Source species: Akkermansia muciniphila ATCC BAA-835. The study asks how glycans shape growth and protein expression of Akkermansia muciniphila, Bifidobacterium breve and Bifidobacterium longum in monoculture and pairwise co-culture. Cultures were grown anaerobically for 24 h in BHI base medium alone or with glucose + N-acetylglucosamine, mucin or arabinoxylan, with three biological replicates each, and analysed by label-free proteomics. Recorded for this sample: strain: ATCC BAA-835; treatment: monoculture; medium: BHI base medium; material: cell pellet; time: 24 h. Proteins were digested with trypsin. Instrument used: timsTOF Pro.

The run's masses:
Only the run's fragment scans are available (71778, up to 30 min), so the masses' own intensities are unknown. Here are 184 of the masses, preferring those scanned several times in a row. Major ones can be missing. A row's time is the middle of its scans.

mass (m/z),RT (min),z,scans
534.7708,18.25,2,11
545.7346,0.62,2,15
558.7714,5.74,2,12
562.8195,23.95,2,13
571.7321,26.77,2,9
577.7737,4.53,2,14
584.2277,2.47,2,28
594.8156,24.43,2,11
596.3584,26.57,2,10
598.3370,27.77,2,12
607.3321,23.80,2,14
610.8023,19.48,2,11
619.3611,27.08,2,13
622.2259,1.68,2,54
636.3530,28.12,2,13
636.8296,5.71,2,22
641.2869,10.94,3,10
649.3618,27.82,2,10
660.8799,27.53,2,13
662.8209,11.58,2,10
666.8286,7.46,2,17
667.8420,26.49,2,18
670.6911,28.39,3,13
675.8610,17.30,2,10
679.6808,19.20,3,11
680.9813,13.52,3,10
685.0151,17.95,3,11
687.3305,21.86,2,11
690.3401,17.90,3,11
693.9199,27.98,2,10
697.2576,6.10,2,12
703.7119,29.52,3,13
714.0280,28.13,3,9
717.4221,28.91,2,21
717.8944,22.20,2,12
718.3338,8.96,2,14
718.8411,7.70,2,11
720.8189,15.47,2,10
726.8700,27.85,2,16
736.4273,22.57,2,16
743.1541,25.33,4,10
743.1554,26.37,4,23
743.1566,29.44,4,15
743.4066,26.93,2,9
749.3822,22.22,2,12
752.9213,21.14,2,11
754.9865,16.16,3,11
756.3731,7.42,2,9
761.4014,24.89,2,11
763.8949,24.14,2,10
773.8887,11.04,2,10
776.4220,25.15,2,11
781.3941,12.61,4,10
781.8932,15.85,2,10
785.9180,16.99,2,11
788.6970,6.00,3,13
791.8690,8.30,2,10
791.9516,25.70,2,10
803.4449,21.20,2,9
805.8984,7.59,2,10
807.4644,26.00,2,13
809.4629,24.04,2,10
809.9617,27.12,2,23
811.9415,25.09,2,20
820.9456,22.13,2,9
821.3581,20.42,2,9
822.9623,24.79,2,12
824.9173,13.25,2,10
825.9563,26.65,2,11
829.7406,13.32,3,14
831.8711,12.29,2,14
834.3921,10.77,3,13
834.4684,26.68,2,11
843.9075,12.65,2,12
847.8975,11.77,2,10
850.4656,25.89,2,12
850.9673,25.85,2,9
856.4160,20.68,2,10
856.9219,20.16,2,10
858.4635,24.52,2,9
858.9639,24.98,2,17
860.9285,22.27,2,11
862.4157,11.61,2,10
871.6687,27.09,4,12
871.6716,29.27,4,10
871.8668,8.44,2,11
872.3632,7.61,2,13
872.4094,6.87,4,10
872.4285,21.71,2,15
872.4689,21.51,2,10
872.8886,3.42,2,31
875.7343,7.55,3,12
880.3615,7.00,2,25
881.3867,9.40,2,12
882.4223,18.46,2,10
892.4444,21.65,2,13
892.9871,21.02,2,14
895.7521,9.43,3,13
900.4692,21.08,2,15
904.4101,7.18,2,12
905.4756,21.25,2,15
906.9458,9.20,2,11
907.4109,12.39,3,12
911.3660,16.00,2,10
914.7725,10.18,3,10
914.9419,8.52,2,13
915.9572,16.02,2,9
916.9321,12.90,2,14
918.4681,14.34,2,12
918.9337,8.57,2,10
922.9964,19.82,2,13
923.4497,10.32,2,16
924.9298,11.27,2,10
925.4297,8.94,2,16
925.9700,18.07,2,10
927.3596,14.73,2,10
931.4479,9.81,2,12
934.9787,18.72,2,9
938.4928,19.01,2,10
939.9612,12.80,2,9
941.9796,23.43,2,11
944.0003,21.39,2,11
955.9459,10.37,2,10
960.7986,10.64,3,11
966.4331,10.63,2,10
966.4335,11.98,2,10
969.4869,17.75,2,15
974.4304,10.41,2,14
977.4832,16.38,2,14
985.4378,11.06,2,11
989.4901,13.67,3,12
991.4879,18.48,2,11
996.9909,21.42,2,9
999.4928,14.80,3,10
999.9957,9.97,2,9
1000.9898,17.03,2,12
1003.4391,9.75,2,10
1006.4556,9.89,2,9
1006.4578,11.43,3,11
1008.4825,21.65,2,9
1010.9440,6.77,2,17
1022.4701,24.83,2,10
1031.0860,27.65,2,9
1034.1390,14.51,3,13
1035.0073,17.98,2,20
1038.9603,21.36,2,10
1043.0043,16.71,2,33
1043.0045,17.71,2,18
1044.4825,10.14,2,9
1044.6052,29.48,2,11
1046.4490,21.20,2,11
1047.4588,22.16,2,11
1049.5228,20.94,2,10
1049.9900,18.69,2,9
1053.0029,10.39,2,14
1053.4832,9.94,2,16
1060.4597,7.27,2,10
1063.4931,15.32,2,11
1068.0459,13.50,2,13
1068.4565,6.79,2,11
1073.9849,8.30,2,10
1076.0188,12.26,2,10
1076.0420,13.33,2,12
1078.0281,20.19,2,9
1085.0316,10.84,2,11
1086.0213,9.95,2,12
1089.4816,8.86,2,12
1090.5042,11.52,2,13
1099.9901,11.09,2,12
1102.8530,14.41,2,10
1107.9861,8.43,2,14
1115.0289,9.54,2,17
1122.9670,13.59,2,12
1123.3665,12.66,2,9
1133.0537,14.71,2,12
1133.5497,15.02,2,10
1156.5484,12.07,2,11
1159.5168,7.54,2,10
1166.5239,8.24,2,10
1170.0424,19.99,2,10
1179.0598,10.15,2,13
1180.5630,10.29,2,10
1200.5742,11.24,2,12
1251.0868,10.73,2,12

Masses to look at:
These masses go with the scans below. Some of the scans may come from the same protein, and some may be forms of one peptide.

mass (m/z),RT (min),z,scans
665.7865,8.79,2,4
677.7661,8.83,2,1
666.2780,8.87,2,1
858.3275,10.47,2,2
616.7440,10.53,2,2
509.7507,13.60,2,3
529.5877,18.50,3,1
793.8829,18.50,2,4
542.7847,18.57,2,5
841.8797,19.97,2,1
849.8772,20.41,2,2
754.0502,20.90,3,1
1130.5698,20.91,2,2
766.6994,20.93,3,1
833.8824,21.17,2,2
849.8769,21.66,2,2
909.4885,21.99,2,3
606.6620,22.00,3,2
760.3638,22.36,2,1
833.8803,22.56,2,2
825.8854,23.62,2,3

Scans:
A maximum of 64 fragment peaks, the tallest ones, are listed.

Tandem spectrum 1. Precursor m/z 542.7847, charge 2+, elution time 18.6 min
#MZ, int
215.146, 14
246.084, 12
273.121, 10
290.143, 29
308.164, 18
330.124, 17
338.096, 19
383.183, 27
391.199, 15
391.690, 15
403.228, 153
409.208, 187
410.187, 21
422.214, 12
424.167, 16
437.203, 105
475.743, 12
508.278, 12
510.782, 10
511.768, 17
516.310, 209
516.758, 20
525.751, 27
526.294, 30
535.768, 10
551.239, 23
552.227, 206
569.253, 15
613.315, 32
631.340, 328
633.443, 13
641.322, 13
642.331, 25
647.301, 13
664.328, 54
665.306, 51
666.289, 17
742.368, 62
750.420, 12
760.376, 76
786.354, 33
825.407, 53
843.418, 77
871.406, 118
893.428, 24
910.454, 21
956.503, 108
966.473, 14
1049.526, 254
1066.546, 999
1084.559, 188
Assignments:
y(2) 290.14
y(3) 403.23
y(4) 516.31
b(5) 569.25
b(8) 910.45
y(2)-NH3 273.12
b(4)-H2O 437.20
b(5)-H2O 551.24
b(5)-NH3 552.23
b(6)-H2O 664.33
b(6)-NH3 665.31
p 1084.56
Peptide matches:
1) EDIPNLIDR: moderate

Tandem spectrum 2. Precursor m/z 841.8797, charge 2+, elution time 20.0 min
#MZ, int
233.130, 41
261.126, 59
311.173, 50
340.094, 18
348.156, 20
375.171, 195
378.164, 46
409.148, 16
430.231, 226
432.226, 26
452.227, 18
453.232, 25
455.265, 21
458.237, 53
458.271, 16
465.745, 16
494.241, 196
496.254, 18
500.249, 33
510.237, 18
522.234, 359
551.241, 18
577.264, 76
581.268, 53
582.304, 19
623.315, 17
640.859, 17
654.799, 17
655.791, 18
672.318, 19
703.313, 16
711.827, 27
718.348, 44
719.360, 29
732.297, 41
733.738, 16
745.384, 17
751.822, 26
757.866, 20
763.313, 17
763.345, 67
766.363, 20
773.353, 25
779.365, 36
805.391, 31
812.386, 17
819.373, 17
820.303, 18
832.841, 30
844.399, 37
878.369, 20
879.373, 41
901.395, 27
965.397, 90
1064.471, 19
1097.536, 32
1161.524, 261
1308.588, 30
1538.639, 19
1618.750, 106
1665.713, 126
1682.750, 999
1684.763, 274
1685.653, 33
Assignments:
y(4) 430.23
y(5) 577.26
y(6) 763.35
y(7) 878.37
y(8) 965.40
y(9) 1064.47
y(10) 1161.52
y(10)²⁺ 581.27
y(11) 1308.59
y(11)²⁺ 654.80
y(12)²⁺ 711.83
b(2) 261.13
b(3) 375.17
b(4) 522.23
b(6) 718.35
b(7) 805.39
y(12)-NH3²⁺ 703.31
b(3)-CH4SO 311.17
b(4)-CH4SO 458.24
a(2) 233.13
a(4) 494.24
p 1682.75
internal PVSDWM(ox) 732.30
Peptide matches:
1) M(ox)INFPVSDWM(ox)PDAK: very high

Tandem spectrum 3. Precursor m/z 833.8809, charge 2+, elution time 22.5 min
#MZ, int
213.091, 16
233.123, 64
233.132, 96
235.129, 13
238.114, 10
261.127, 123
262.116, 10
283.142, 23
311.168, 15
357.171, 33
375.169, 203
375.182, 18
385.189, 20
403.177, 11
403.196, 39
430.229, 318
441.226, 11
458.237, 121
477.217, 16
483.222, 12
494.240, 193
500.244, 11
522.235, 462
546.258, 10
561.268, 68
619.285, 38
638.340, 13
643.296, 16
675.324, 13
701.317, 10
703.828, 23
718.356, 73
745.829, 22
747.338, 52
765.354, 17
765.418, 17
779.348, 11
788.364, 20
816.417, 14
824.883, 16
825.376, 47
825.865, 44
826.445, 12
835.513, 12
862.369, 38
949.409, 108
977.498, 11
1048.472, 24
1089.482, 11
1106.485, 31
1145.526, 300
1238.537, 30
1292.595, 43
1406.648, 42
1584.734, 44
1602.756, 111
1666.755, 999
Compared with scan 2, this peptide measures about 16.00 Da lighter. Shared peaks include scan 2's b(2), b(3), b(4), b(6) and y(4). Moved by the same mass: that scan's y(5) to 561.27, y(6) to 747.34, y(7) to 862.37, y(8) to 949.41, y(9) to 1048.47.
Assignments:
y(4) 430.23
y(5) 561.27
y(6) 747.34
y(7) 862.37
y(8) 949.41
y(9) 1048.47
y(10) 1145.53
y(11) 1292.60
y(12) 1406.65
y(12)²⁺ 703.83
b(2) 261.13
b(3) 375.17
b(4) 522.24
b(5) 619.29
b(6) 718.36
b(9) 1106.49
b(3)-CH4SO 311.17
b(4)-CH4SO 458.24
b(7)-NH3 788.36
b(9)-NH3 1089.48
a(2) 233.13
a(4) 494.24
p-H2O²⁺ 824.88
p-NH3²⁺ 825.38
p 1666.76
internal NF 262.12
Peptide matches:
1) M(ox)INFPVSDWMPDAK: very high

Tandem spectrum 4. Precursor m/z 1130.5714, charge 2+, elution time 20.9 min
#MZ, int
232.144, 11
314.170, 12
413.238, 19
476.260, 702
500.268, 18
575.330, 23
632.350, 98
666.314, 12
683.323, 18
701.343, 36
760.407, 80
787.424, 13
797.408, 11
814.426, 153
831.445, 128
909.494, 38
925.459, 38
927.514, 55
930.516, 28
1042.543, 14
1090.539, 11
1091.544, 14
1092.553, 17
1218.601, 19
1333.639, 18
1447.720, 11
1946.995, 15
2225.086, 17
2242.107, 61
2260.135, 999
Assignments:
y(2) 232.14
y(4) 476.26
y(5) 575.33
y(6) 632.35
y(7) 760.41
y(8) 831.45
y(9) 930.52
y(10) 1090.54
y(11) 1218.60
y(12) 1333.64
y(18) 1947.00
b(3) 314.17
b(4) 413.24
b(5) 500.27
b(7) 701.34
b(8) 814.43
b(9) 927.51
b(10) 1042.54
b(7)-H2O 683.32
b(8)-NH3 797.41
b(9)-H2O 909.49
p 2260.14
y(10) isotope 1091.54
y(10) 2nd isotope 1092.55
Peptide matches:
1) LAEVSSNIIDQC(cam)VAQGVPFGR: very high

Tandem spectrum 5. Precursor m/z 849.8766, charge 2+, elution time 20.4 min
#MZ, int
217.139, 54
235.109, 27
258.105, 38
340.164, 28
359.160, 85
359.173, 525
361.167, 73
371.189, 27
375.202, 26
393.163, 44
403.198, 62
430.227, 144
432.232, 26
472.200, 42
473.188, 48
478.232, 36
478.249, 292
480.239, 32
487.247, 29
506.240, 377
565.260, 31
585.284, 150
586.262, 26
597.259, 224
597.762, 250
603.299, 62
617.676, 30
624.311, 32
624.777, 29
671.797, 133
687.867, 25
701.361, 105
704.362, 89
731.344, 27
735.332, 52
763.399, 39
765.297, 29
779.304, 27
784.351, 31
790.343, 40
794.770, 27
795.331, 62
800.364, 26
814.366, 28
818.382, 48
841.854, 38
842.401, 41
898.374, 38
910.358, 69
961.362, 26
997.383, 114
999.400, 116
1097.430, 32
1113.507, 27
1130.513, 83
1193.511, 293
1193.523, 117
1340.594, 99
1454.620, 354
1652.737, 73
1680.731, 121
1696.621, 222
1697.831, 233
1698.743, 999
Assignments:
y(4) 430.23
y(6) 795.33
y(7) 910.36
y(8) 997.38
y(10) 1193.51
y(10)²⁺ 597.26
y(12) 1454.62
y(13)²⁺ 784.35
b(3) 359.17
b(4) 506.24
b(5) 603.30
y(10)-CH4SO²⁺ 565.26
b(5)-H2O 585.28
b(5)-NH3 586.26
a(2) 217.14
a(4) 478.25
p 1698.74
internal INF 375.20
y(10)²⁺ isotope 597.76
Peptide matches:
1) MINFPVSDW(diox)M(ox)PDAK: high

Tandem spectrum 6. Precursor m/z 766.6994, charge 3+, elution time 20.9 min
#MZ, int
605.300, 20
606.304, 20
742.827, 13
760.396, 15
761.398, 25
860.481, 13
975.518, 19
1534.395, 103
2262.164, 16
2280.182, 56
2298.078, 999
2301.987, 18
Assignments: no assignments
Peptide matches: unassigned

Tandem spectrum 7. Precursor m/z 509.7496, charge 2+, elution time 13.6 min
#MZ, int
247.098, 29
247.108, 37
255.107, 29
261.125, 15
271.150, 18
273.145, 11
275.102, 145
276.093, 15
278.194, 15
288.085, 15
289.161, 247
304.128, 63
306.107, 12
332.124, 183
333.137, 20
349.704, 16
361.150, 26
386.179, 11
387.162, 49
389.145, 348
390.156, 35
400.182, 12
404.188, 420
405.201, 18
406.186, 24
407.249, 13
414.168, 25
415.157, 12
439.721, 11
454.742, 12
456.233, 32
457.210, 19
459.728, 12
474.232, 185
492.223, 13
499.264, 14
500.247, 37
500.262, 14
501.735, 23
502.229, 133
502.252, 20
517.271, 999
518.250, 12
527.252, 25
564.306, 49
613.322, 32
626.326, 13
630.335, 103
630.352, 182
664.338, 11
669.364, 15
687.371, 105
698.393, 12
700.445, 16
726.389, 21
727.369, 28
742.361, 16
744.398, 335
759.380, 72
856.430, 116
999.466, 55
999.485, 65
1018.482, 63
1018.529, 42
Assignments:
y(2) 289.16
y(3) 404.19
y(4) 517.27
y(5) 630.35
y(6) 687.37
y(7) 744.40
b(2) 275.10
b(3) 332.12
b(4) 389.15
b(5) 502.23
y(2)-H2O 271.15
y(3)-H2O 386.18
y(3)-NH3 387.16
y(4)-H2O 499.26
y(4)-NH3 500.25
y(5)-NH3 613.32
y(6)-H2O 669.36
y(7)-H2O 726.39
y(7)-NH3 727.37
a(2) 247.11
a(3) 304.13
a(4) 361.15
a(5) 474.23
Peptide matches:
1) (pyro)-EYGGLLDNR: moderate

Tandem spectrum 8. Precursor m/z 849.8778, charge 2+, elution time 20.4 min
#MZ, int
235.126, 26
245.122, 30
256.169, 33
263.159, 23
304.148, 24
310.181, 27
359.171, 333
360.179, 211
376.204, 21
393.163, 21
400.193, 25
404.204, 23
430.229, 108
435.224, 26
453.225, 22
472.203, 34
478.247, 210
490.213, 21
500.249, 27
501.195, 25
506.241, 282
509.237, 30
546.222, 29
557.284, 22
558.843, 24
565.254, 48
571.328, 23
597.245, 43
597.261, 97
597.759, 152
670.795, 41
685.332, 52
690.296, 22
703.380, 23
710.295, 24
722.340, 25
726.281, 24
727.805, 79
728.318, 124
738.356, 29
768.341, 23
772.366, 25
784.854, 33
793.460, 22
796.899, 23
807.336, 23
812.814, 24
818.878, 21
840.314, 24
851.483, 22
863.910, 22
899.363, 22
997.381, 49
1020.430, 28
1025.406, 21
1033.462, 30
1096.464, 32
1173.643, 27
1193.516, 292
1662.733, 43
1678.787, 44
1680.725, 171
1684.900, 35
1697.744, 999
Assignments:
y(4) 430.23
y(8) 997.38
y(9) 1096.46
y(10) 1193.52
y(10)²⁺ 597.26
y(11)²⁺ 670.80
y(12)²⁺ 727.81
b(3) 359.17
b(4) 506.24
b(6)-NH3 685.33
b(7)-NH3 772.37
a(4) 478.25
Peptide matches:
1) MINFPVSDW(diox)M(ox)PDAK: very low

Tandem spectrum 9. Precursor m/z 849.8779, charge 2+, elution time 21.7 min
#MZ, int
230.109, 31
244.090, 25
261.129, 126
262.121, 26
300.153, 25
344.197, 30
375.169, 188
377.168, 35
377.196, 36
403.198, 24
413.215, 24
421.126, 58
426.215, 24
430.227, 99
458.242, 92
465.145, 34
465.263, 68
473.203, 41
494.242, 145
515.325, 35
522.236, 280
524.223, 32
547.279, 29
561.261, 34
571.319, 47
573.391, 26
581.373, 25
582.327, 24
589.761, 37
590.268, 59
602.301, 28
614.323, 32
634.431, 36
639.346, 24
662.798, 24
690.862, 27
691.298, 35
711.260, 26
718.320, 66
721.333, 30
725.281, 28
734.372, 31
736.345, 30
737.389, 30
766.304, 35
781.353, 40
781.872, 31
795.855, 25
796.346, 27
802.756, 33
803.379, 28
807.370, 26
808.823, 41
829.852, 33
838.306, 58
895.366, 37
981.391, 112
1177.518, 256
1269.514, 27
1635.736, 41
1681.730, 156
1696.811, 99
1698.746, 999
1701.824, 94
Assignments:
y(4) 430.23
y(5) 561.26
y(8) 981.39
y(10) 1177.52
y(11)²⁺ 662.80
b(2) 261.13
b(3) 375.17
b(4) 522.24
b(10) 1269.51
a(4) 494.24
p 1698.75
internal FPV 344.20
internal DW(diox)M 465.15
Peptide matches:
1) M(ox)INFPVSDW(diox)MPDAK: very low

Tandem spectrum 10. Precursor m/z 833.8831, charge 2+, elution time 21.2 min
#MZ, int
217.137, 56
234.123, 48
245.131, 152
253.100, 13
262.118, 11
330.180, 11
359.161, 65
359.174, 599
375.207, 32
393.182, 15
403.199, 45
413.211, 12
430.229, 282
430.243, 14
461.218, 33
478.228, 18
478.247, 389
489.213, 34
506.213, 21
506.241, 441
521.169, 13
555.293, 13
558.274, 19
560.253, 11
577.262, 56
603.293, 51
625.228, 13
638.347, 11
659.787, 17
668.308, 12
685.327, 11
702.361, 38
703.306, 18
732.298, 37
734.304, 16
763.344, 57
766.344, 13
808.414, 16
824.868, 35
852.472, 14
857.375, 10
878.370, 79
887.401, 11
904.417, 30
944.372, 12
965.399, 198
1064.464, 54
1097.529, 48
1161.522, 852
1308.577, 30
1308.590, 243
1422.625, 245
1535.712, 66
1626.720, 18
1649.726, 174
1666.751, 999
Compared with scan 2, this peptide measures about 15.99 Da lighter. The peaks in common include that scan's y(4), y(5), y(6), y(7), y(8), y(9), y(10) and y(11). Shifted by that mass: scan 2's b(2) to 245.13, b(3) to 359.17, b(4) to 506.24, b(6) to 702.36.
Assignments:
y(4) 430.23
y(5) 577.26
y(6) 763.34
y(7) 878.37
y(8) 965.40
y(9) 1064.46
y(10) 1161.52
y(11) 1308.59
y(12) 1422.63
y(13) 1535.71
b(2) 245.13
b(3) 359.17
b(4) 506.24
b(5) 603.29
b(6) 702.36
b(8) 904.42
y(12)-NH3²⁺ 703.31
b(4)-NH3 489.21
b(6)-NH3 685.33
b(8)-NH3 887.40
a(2) 217.14
a(4) 478.25
p-H2O²⁺ 824.87
p 1666.75
internal NF-CO 234.12
internal NF 262.12
internal PVSDWM(ox) 732.30
Peptide matches:
1) MINFPVSDWM(ox)PDAK: very high

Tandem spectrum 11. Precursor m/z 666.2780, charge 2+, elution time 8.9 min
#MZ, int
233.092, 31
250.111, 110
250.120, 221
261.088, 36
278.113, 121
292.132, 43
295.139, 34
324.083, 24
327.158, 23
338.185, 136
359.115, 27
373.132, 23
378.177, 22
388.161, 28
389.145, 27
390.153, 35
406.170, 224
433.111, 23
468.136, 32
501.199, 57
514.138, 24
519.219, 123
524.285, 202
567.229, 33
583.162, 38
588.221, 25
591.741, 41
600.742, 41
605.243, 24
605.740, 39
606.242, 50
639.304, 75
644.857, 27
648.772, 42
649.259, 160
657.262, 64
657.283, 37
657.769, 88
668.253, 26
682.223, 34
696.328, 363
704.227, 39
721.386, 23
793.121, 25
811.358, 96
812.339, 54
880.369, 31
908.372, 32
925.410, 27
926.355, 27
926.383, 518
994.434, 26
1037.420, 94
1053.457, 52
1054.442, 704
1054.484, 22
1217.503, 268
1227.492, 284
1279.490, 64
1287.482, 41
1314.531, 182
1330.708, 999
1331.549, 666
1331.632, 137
Assignments:
y(2) 338.19
y(4) 524.29
y(5) 639.30
y(6) 696.33
y(7) 811.36
y(8) 926.38
y(9) 1054.44
y(10) 1217.50
b(2) 278.11
b(3) 406.17
y(8)-H2O 908.37
y(9)-NH3 1037.42
y(10)-NH3²⁺ 600.74
b(2)-NH3 261.09
b(3)-H2O 388.16
b(3)-NH3 389.15
a(2) 250.12
a(3) 378.18
p-NH3²⁺ 657.77
p 1331.55
Peptide matches:
1) NYQN(deam)DGDSVYR: high

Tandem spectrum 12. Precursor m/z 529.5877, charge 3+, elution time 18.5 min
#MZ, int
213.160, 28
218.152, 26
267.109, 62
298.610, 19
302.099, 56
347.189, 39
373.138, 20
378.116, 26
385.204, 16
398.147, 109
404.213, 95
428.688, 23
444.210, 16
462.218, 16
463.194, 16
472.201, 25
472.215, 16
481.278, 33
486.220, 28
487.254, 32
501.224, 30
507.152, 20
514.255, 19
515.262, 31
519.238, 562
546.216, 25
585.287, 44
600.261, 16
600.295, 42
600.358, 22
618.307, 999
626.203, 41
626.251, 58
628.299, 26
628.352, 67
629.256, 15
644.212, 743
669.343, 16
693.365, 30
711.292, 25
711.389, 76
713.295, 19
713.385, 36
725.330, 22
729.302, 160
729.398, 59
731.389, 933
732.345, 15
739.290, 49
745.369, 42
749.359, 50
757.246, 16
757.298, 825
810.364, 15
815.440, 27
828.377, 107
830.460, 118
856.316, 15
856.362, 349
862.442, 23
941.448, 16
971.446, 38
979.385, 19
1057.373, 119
Assignments:
y(2) 218.15
y(3) 347.19
y(4) 404.21
y(5) 519.24
y(6) 618.31
y(7) 731.39
y(8) 830.46
b(2) 267.11
b(3) 398.15
b(5) 644.21
b(6) 757.30
b(7) 856.36
b(7)²⁺ 428.69
y(5)-H2O 501.22
y(6)-H2O 600.30
y(7)-H2O 713.39
b(5)-H2O 626.20
b(6)-H2O 739.29
a(6) 729.30
a(7) 828.38
internal LV 213.16
internal DGE 302.10
internal MMD 378.12
internal LVDG 385.20
internal EMMD 507.15
Peptide matches:
1) HEMMDLVLVDGEAK: very high

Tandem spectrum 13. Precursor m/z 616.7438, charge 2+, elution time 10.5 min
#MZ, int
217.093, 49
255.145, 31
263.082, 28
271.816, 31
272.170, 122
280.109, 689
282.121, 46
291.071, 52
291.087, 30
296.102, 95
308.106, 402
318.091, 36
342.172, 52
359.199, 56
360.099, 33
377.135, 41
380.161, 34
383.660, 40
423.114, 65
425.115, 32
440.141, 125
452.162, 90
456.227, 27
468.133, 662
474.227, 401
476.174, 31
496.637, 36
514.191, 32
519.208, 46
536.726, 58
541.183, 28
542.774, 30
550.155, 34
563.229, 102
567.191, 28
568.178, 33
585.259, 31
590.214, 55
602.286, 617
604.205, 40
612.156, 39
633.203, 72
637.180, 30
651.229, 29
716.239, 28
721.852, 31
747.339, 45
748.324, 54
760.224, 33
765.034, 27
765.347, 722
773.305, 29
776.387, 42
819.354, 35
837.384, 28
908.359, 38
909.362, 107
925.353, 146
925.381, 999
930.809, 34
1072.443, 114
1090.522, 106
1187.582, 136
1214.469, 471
Assignments:
y(2) 272.17
y(3) 359.20
y(4) 474.23
y(5) 602.29
y(6) 765.35
y(7) 925.38
y(8) 1072.44
y(8)²⁺ 536.73
b(2) 308.11
b(3) 468.13
y(2)-NH3 255.15
y(3)-NH3 342.17
y(5)-NH3 585.26
y(6)-H2O 747.34
y(6)-NH3 748.32
y(7)-NH3 908.36
a(2) 280.11
a(3) 440.14
Peptide matches:
1) C(cam)FC(cam)YQDSPR: very high

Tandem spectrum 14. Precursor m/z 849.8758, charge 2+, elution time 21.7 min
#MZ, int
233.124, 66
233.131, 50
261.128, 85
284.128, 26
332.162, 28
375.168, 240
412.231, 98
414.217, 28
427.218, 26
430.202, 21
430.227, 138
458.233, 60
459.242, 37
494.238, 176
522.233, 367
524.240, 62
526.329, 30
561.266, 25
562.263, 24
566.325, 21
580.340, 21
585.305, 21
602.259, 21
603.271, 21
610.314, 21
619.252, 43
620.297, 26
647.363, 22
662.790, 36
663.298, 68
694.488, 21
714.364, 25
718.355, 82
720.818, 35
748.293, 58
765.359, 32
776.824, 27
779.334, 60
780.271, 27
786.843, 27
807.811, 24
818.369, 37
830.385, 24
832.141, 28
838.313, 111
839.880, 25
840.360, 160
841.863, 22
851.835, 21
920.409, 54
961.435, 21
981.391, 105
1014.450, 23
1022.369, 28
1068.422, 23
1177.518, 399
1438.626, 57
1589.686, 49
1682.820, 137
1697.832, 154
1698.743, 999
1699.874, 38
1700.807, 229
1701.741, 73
Compared with scan 2, the neutral mass is about 15.99 Da heavier. Shared peaks include scan 2's b(2), b(3), b(4), b(6) and y(4). Shifted by that mass, divided by the ion's charge: that scan's y(6) to 779.33, y(8) to 981.39, y(10) to 1177.52, y(11)²⁺ to 662.79.
Assignments:
y(4) 430.23
y(5) 561.27
y(6) 779.33
y(8) 981.39
y(10) 1177.52
y(11)²⁺ 662.79
y(12) 1438.63
b(2) 261.13
b(3) 375.17
b(4) 522.23
b(6) 718.36
b(8) 920.41
b(4)-CH4SO 458.23
b(5)-NH3 602.26
a(2) 233.13
a(4) 494.24
p 1698.74
internal PVSDW(diox)M 748.29
Peptide matches:
1) M(ox)INFPVSDW(diox)MPDAK: high

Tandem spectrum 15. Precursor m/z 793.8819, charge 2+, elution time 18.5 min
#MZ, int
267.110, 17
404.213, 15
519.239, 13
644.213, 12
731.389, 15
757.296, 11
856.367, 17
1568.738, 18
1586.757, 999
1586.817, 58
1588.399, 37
The same neutral mass as scan 12, at another charge and at about the same time. The peaks in common include scan 12's b(2), b(5), b(6), b(7), y(4), y(5) and y(7).
Assignments:
y(4) 404.21
y(5) 519.24
y(7) 731.39
b(2) 267.11
b(5) 644.21
b(6) 757.30
b(7) 856.37
p 1586.76
Peptide matches:
1) HEMMDLVLVDGEAK: high

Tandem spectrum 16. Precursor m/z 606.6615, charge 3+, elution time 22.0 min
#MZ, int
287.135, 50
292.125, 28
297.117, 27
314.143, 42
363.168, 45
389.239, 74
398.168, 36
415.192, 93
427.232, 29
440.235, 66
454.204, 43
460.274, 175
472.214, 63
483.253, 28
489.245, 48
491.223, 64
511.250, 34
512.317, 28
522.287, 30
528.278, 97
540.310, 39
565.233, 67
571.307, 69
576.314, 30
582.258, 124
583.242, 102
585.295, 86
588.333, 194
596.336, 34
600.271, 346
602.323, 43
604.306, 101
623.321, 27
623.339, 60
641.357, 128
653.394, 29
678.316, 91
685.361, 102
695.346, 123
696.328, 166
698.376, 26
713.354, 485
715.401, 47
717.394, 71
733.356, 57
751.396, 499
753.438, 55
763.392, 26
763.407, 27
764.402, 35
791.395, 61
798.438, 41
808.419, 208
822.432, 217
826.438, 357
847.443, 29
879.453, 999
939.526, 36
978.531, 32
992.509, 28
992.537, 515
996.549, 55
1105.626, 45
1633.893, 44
Assignments:
y(3) 389.24
y(4) 460.27
y(5) 588.33
y(6) 751.40
y(7) 822.43
y(8) 879.45
y(8)²⁺ 440.24
y(9) 992.54
y(10) 1105.63
b(3) 287.14
b(5) 472.21
b(6) 600.27
b(7) 713.35
b(8) 826.44
b(9) 939.53
b(10) 996.55
y(5)-NH3 571.31
b(5)-H2O 454.20
b(6)-H2O 582.26
b(6)-NH3 583.24
b(7)-H2O 695.35
b(7)-NH3 696.33
b(10)-H2O 978.53
a(7) 685.36
internal GQQ 314.14
internal AYQ 363.17
internal QTGQ 415.19
Peptide matches:
1) GQTGQQLLLGAYQALEK: very high

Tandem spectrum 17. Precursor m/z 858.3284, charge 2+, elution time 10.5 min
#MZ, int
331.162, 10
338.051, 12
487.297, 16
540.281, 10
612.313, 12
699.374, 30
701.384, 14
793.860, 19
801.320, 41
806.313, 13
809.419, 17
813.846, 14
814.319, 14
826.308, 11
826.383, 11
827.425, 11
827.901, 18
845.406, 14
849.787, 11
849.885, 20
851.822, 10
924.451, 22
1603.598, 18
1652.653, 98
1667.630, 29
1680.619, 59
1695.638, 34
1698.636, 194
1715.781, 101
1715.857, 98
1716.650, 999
Assignments: no assignments
Peptide matches: none found

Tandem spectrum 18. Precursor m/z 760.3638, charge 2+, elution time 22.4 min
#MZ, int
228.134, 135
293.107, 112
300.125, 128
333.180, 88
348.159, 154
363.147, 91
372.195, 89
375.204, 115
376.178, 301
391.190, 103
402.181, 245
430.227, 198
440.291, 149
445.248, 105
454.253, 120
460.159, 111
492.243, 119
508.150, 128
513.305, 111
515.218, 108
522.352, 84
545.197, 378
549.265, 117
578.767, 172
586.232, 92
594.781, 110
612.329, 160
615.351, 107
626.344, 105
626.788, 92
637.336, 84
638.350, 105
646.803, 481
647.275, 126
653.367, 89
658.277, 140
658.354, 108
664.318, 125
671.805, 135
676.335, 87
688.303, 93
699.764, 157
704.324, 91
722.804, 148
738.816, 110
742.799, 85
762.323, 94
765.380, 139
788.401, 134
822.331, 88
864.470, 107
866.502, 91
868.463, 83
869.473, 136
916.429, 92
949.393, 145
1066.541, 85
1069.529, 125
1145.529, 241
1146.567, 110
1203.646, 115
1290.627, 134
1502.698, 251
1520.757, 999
Against scan 3, the neutral mass is about 147.03 Da lighter. Recurring here: scan 3's y(4), y(8) and y(10). Moved by the same mass: scan 3's b(3) to 228.13 (b(2) here), b(4) to 375.20 (b(3) here).
Assignments:
y(3) 333.18
y(4) 430.23
y(8) 949.39
y(10) 1145.53
y(11)²⁺ 646.80
b(2) 228.13
b(3) 375.20
b(6) 658.35
b(4)-H2O 454.25
Peptide matches:
1) INFPVSDWMPDAK: very high

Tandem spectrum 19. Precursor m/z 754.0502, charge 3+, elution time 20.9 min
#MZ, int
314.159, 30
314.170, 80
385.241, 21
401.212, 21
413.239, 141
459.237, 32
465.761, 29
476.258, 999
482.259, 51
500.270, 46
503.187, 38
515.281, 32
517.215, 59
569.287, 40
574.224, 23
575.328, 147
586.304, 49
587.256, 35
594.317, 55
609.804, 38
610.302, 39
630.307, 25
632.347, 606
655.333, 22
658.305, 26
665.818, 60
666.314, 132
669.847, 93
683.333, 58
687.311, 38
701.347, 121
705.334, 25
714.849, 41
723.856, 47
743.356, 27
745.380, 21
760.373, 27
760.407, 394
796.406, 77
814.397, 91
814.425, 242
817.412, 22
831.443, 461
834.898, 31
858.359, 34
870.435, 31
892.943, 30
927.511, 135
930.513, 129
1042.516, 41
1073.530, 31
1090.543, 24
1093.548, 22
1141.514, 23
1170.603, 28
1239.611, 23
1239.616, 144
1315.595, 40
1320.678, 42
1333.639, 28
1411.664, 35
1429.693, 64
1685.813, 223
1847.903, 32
The same neutral mass as scan 4, in a different charge state and at about the same time. Recurring here: scan 4's y(4), y(5), y(6), y(7), y(8), y(9), y(10) and y(12).
Assignments:
y(4) 476.26
y(5) 575.33
y(6) 632.35
y(7) 760.41
y(8) 831.44
y(9) 930.51
y(9)²⁺ 465.76
y(10) 1090.54
y(11)²⁺ 609.80
y(12) 1333.64
y(13)²⁺ 723.86
y(17) 1847.90
b(3) 314.17
b(4) 413.24
b(5) 500.27
b(7) 701.35
b(8) 814.43
b(9) 927.51
b(11) 1170.60
b(13) 1429.69
b(16) 1685.81
y(4)-NH3 459.24
y(13)-H2O²⁺ 714.85
b(5)-H2O 482.26
b(6)-H2O 569.29
b(7)-H2O 683.33
a(4) 385.24
internal DQC(cam)V 503.19
y(11)²⁺ isotope 610.30
Peptide matches:
1) LAEVSSNIIDQC(cam)VAQGVPFGR: very high

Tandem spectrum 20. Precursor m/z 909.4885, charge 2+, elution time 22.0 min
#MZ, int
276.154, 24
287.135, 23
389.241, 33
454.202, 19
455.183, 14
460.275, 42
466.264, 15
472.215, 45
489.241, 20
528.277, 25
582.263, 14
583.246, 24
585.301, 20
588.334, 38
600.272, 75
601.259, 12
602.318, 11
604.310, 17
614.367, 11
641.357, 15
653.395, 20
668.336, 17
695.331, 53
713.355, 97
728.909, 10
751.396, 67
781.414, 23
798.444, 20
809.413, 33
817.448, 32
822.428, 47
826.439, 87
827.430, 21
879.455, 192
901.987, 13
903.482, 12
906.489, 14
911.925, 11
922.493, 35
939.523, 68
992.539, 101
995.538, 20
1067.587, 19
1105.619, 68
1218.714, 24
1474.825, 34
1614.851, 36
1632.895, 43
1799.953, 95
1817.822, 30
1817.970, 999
The same neutral mass as scan 16, in a different charge state and at about the same time. Shared peaks include that scan's y(3), y(4), y(5), y(6), y(7), y(8), y(9) and y(10).
Assignments:
y(2) 276.15
y(3) 389.24
y(4) 460.28
y(5) 588.33
y(6) 751.40
y(7) 822.43
y(8) 879.46
y(9) 992.54
y(10) 1105.62
y(11) 1218.71
y(13) 1474.83
y(15) 1632.90
b(3) 287.14
b(5) 472.22
b(6) 600.27
b(7) 713.36
b(8) 826.44
b(9) 939.52
b(11) 1067.59
y(13)-H2O²⁺ 728.91
b(5)-H2O 454.20
b(5)-NH3 455.18
b(6)-H2O 582.26
b(6)-NH3 583.25
b(8)-NH3 809.41
b(9)-NH3 922.49
a(8) 798.44
p 1817.97
Peptide matches:
1) GQTGQQLLLGAYQALEK: very high

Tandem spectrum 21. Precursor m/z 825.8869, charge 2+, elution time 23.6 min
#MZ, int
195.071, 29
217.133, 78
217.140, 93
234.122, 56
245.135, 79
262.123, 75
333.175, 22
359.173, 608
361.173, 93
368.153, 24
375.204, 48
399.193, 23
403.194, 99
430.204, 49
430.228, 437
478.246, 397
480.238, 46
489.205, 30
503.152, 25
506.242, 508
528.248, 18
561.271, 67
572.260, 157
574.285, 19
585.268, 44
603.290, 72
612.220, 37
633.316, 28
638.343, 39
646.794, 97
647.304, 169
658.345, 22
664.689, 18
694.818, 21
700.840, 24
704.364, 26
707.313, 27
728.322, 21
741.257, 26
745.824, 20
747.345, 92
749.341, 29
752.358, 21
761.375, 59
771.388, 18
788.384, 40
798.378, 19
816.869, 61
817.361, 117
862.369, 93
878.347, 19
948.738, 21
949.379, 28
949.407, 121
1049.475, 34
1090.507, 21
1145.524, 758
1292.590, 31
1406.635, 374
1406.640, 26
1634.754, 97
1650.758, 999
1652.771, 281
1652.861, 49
Against scan 3, this peptide measures about 15.99 Da lighter. The peaks in common include scan 3's y(4), y(5), y(6), y(7), y(8), y(10), y(11) and y(12). Shifted by that mass: that scan's b(2) to 245.14, b(3) to 359.17, b(4) to 506.24, b(5) to 603.29, b(9) to 1090.51.
Assignments:
y(3) 333.18
y(4) 430.23
y(5) 561.27
y(6) 747.35
y(7) 862.37
y(8) 949.41
y(10) 1145.52
y(11) 1292.59
y(11)²⁺ 646.79
y(12) 1406.64
b(2) 245.14
b(3) 359.17
b(4) 506.24
b(5) 603.29
b(9) 1090.51
y(12)-H2O²⁺ 694.82
b(7)-H2O 771.39
a(2) 217.14
a(4) 478.25
p-H2O²⁺ 816.87
p-NH3²⁺ 817.36
p 1650.76
internal INF 375.20
internal PVSDW 585.27
Peptide matches:
1) MINFPVSDWMPDAK: very high

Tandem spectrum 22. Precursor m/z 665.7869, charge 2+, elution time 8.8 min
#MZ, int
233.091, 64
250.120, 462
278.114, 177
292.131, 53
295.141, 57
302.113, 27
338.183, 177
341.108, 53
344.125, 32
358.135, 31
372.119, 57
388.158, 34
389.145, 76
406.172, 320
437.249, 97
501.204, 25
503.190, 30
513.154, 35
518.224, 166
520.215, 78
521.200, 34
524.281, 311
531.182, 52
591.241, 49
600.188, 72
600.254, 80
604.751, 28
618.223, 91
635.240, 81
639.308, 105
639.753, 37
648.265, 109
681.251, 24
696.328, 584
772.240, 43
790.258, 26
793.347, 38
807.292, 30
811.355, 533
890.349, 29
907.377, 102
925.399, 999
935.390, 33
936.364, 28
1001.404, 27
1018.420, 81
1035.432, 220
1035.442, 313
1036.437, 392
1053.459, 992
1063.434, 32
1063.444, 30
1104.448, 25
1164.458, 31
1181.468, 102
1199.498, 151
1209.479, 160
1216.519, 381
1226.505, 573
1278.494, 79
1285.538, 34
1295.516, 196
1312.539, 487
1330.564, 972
Compared with scan 11, the neutral mass is about 0.98 Da lighter. Recurring here: scan 11's b(2), b(3), y(2), y(4), y(5), y(6) and y(7). Moved by the same mass: that scan's y(8) to 925.40, y(9) to 1053.46, y(10) to 1216.52.
Assignments:
y(2) 338.18
y(3) 437.25
y(4) 524.28
y(5) 639.31
y(6) 696.33
y(7) 811.36
y(8) 925.40
y(9) 1053.46
y(10) 1216.52
b(2) 278.11
b(3) 406.17
b(4) 520.22
b(5) 635.24
b(7) 807.29
y(7)-H2O 793.35
y(9)-H2O 1035.44
y(9)-NH3 1036.44
y(9)-H2O²⁺ 518.22
y(10)-NH3 1199.50
y(10)-NH3²⁺ 600.25
b(3)-H2O 388.16
b(3)-NH3 389.15
b(4)-NH3 503.19
b(7)-NH3 790.26
a(2) 250.12
p 1330.56
internal YQ 292.13
internal QND 358.14
internal YQND 521.20
Peptide matches:
1) NYQNDGDSVYR: very high

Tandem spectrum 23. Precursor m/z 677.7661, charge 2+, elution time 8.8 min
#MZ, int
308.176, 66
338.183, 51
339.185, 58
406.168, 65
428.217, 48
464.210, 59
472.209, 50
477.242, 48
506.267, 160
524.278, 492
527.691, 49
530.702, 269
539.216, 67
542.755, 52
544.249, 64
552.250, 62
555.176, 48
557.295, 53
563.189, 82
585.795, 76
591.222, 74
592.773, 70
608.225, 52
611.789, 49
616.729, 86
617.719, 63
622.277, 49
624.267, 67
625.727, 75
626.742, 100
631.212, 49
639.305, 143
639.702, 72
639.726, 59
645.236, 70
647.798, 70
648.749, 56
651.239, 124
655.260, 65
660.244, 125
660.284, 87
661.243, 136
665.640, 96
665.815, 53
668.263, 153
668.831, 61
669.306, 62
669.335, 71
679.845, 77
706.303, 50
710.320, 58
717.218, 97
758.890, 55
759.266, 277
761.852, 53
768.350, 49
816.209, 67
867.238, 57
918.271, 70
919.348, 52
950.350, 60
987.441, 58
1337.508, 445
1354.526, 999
Compared with scan 22, the neutral mass is about 23.96 Da heavier. Shared peaks include that scan's b(3), y(2), y(4) and y(5).
Assignments:
y(2) 338.18
y(4) 524.28
y(5) 639.31
b(3) 406.17
b(8) 918.27
y(4)-H2O 506.27
y(5)-NH3 622.28
Peptide matches:
1) NYQNDGDSVYR and an aluminium ion in place of three protons (+23.958 Da), position not fixed by the fragments: high

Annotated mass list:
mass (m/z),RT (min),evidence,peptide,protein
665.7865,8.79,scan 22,NYQNDGDSVYR,succinate dehydrogenase (B2UQS9)
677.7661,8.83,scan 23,"NYQNDGDSVYR and an aluminium ion in place of three protons (+23.958 Da), position not fixed by the fragments",succinate dehydrogenase (B2UQS9)
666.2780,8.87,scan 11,NYQN(deam)DGDSVYR,succinate dehydrogenase (B2UQS9)
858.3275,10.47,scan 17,unlabelled,-
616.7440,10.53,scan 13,C(cam)FC(cam)YQDSPR,succinate dehydrogenase (B2UQS9)
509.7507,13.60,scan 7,(pyro)-EYGGLLDNR (uncertain),"succinate dehydrogenase (B2UQS9), if the peptide is right"
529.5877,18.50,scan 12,HEMMDLVLVDGEAK,succinate dehydrogenase (B2UQS9)
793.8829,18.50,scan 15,HEMMDLVLVDGEAK,succinate dehydrogenase (B2UQS9)
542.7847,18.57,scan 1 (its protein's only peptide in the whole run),EDIPNLIDR (uncertain),"Uncharacterized protein (A0A6N2SAC8), if the peptide is right (rests on one peptide)"
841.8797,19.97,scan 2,M(ox)INFPVSDWM(ox)PDAK,succinate dehydrogenase (B2UQS9)
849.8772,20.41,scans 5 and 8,MINFPVSDW(diox)M(ox)PDAK,succinate dehydrogenase (B2UQS9)
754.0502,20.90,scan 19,LAEVSSNIIDQC(cam)VAQGVPFGR,succinate dehydrogenase (B2UQS9)
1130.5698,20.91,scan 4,LAEVSSNIIDQC(cam)VAQGVPFGR,succinate dehydrogenase (B2UQS9)
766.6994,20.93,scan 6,unlabelled,-
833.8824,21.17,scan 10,MINFPVSDWM(ox)PDAK,succinate dehydrogenase (B2UQS9)
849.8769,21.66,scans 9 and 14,M(ox)INFPVSDW(diox)MPDAK,succinate dehydrogenase (B2UQS9)
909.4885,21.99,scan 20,GQTGQQLLLGAYQALEK,succinate dehydrogenase (B2UQS9)
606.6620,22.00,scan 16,GQTGQQLLLGAYQALEK,succinate dehydrogenase (B2UQS9)
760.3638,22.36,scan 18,INFPVSDWMPDAK,succinate dehydrogenase (B2UQS9)
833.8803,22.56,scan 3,M(ox)INFPVSDWMPDAK,succinate dehydrogenase (B2UQS9)
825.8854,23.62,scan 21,MINFPVSDWMPDAK,succinate dehydrogenase (B2UQS9)

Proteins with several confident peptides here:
- Scans 2, 3, 4, 5, 10, 11, 12, 13, 14, 15, 16, 18, 19, 20, 21, 22 and 23: 7 peptides of succinate dehydrogenase (Amuc_0985, B2UQS9). These scans cover residues 1-14, 69-77, 93-103, 124-144, 168-184 and 197-210 of its 652 residues. Scans 7, 8 and 9 may belong here too.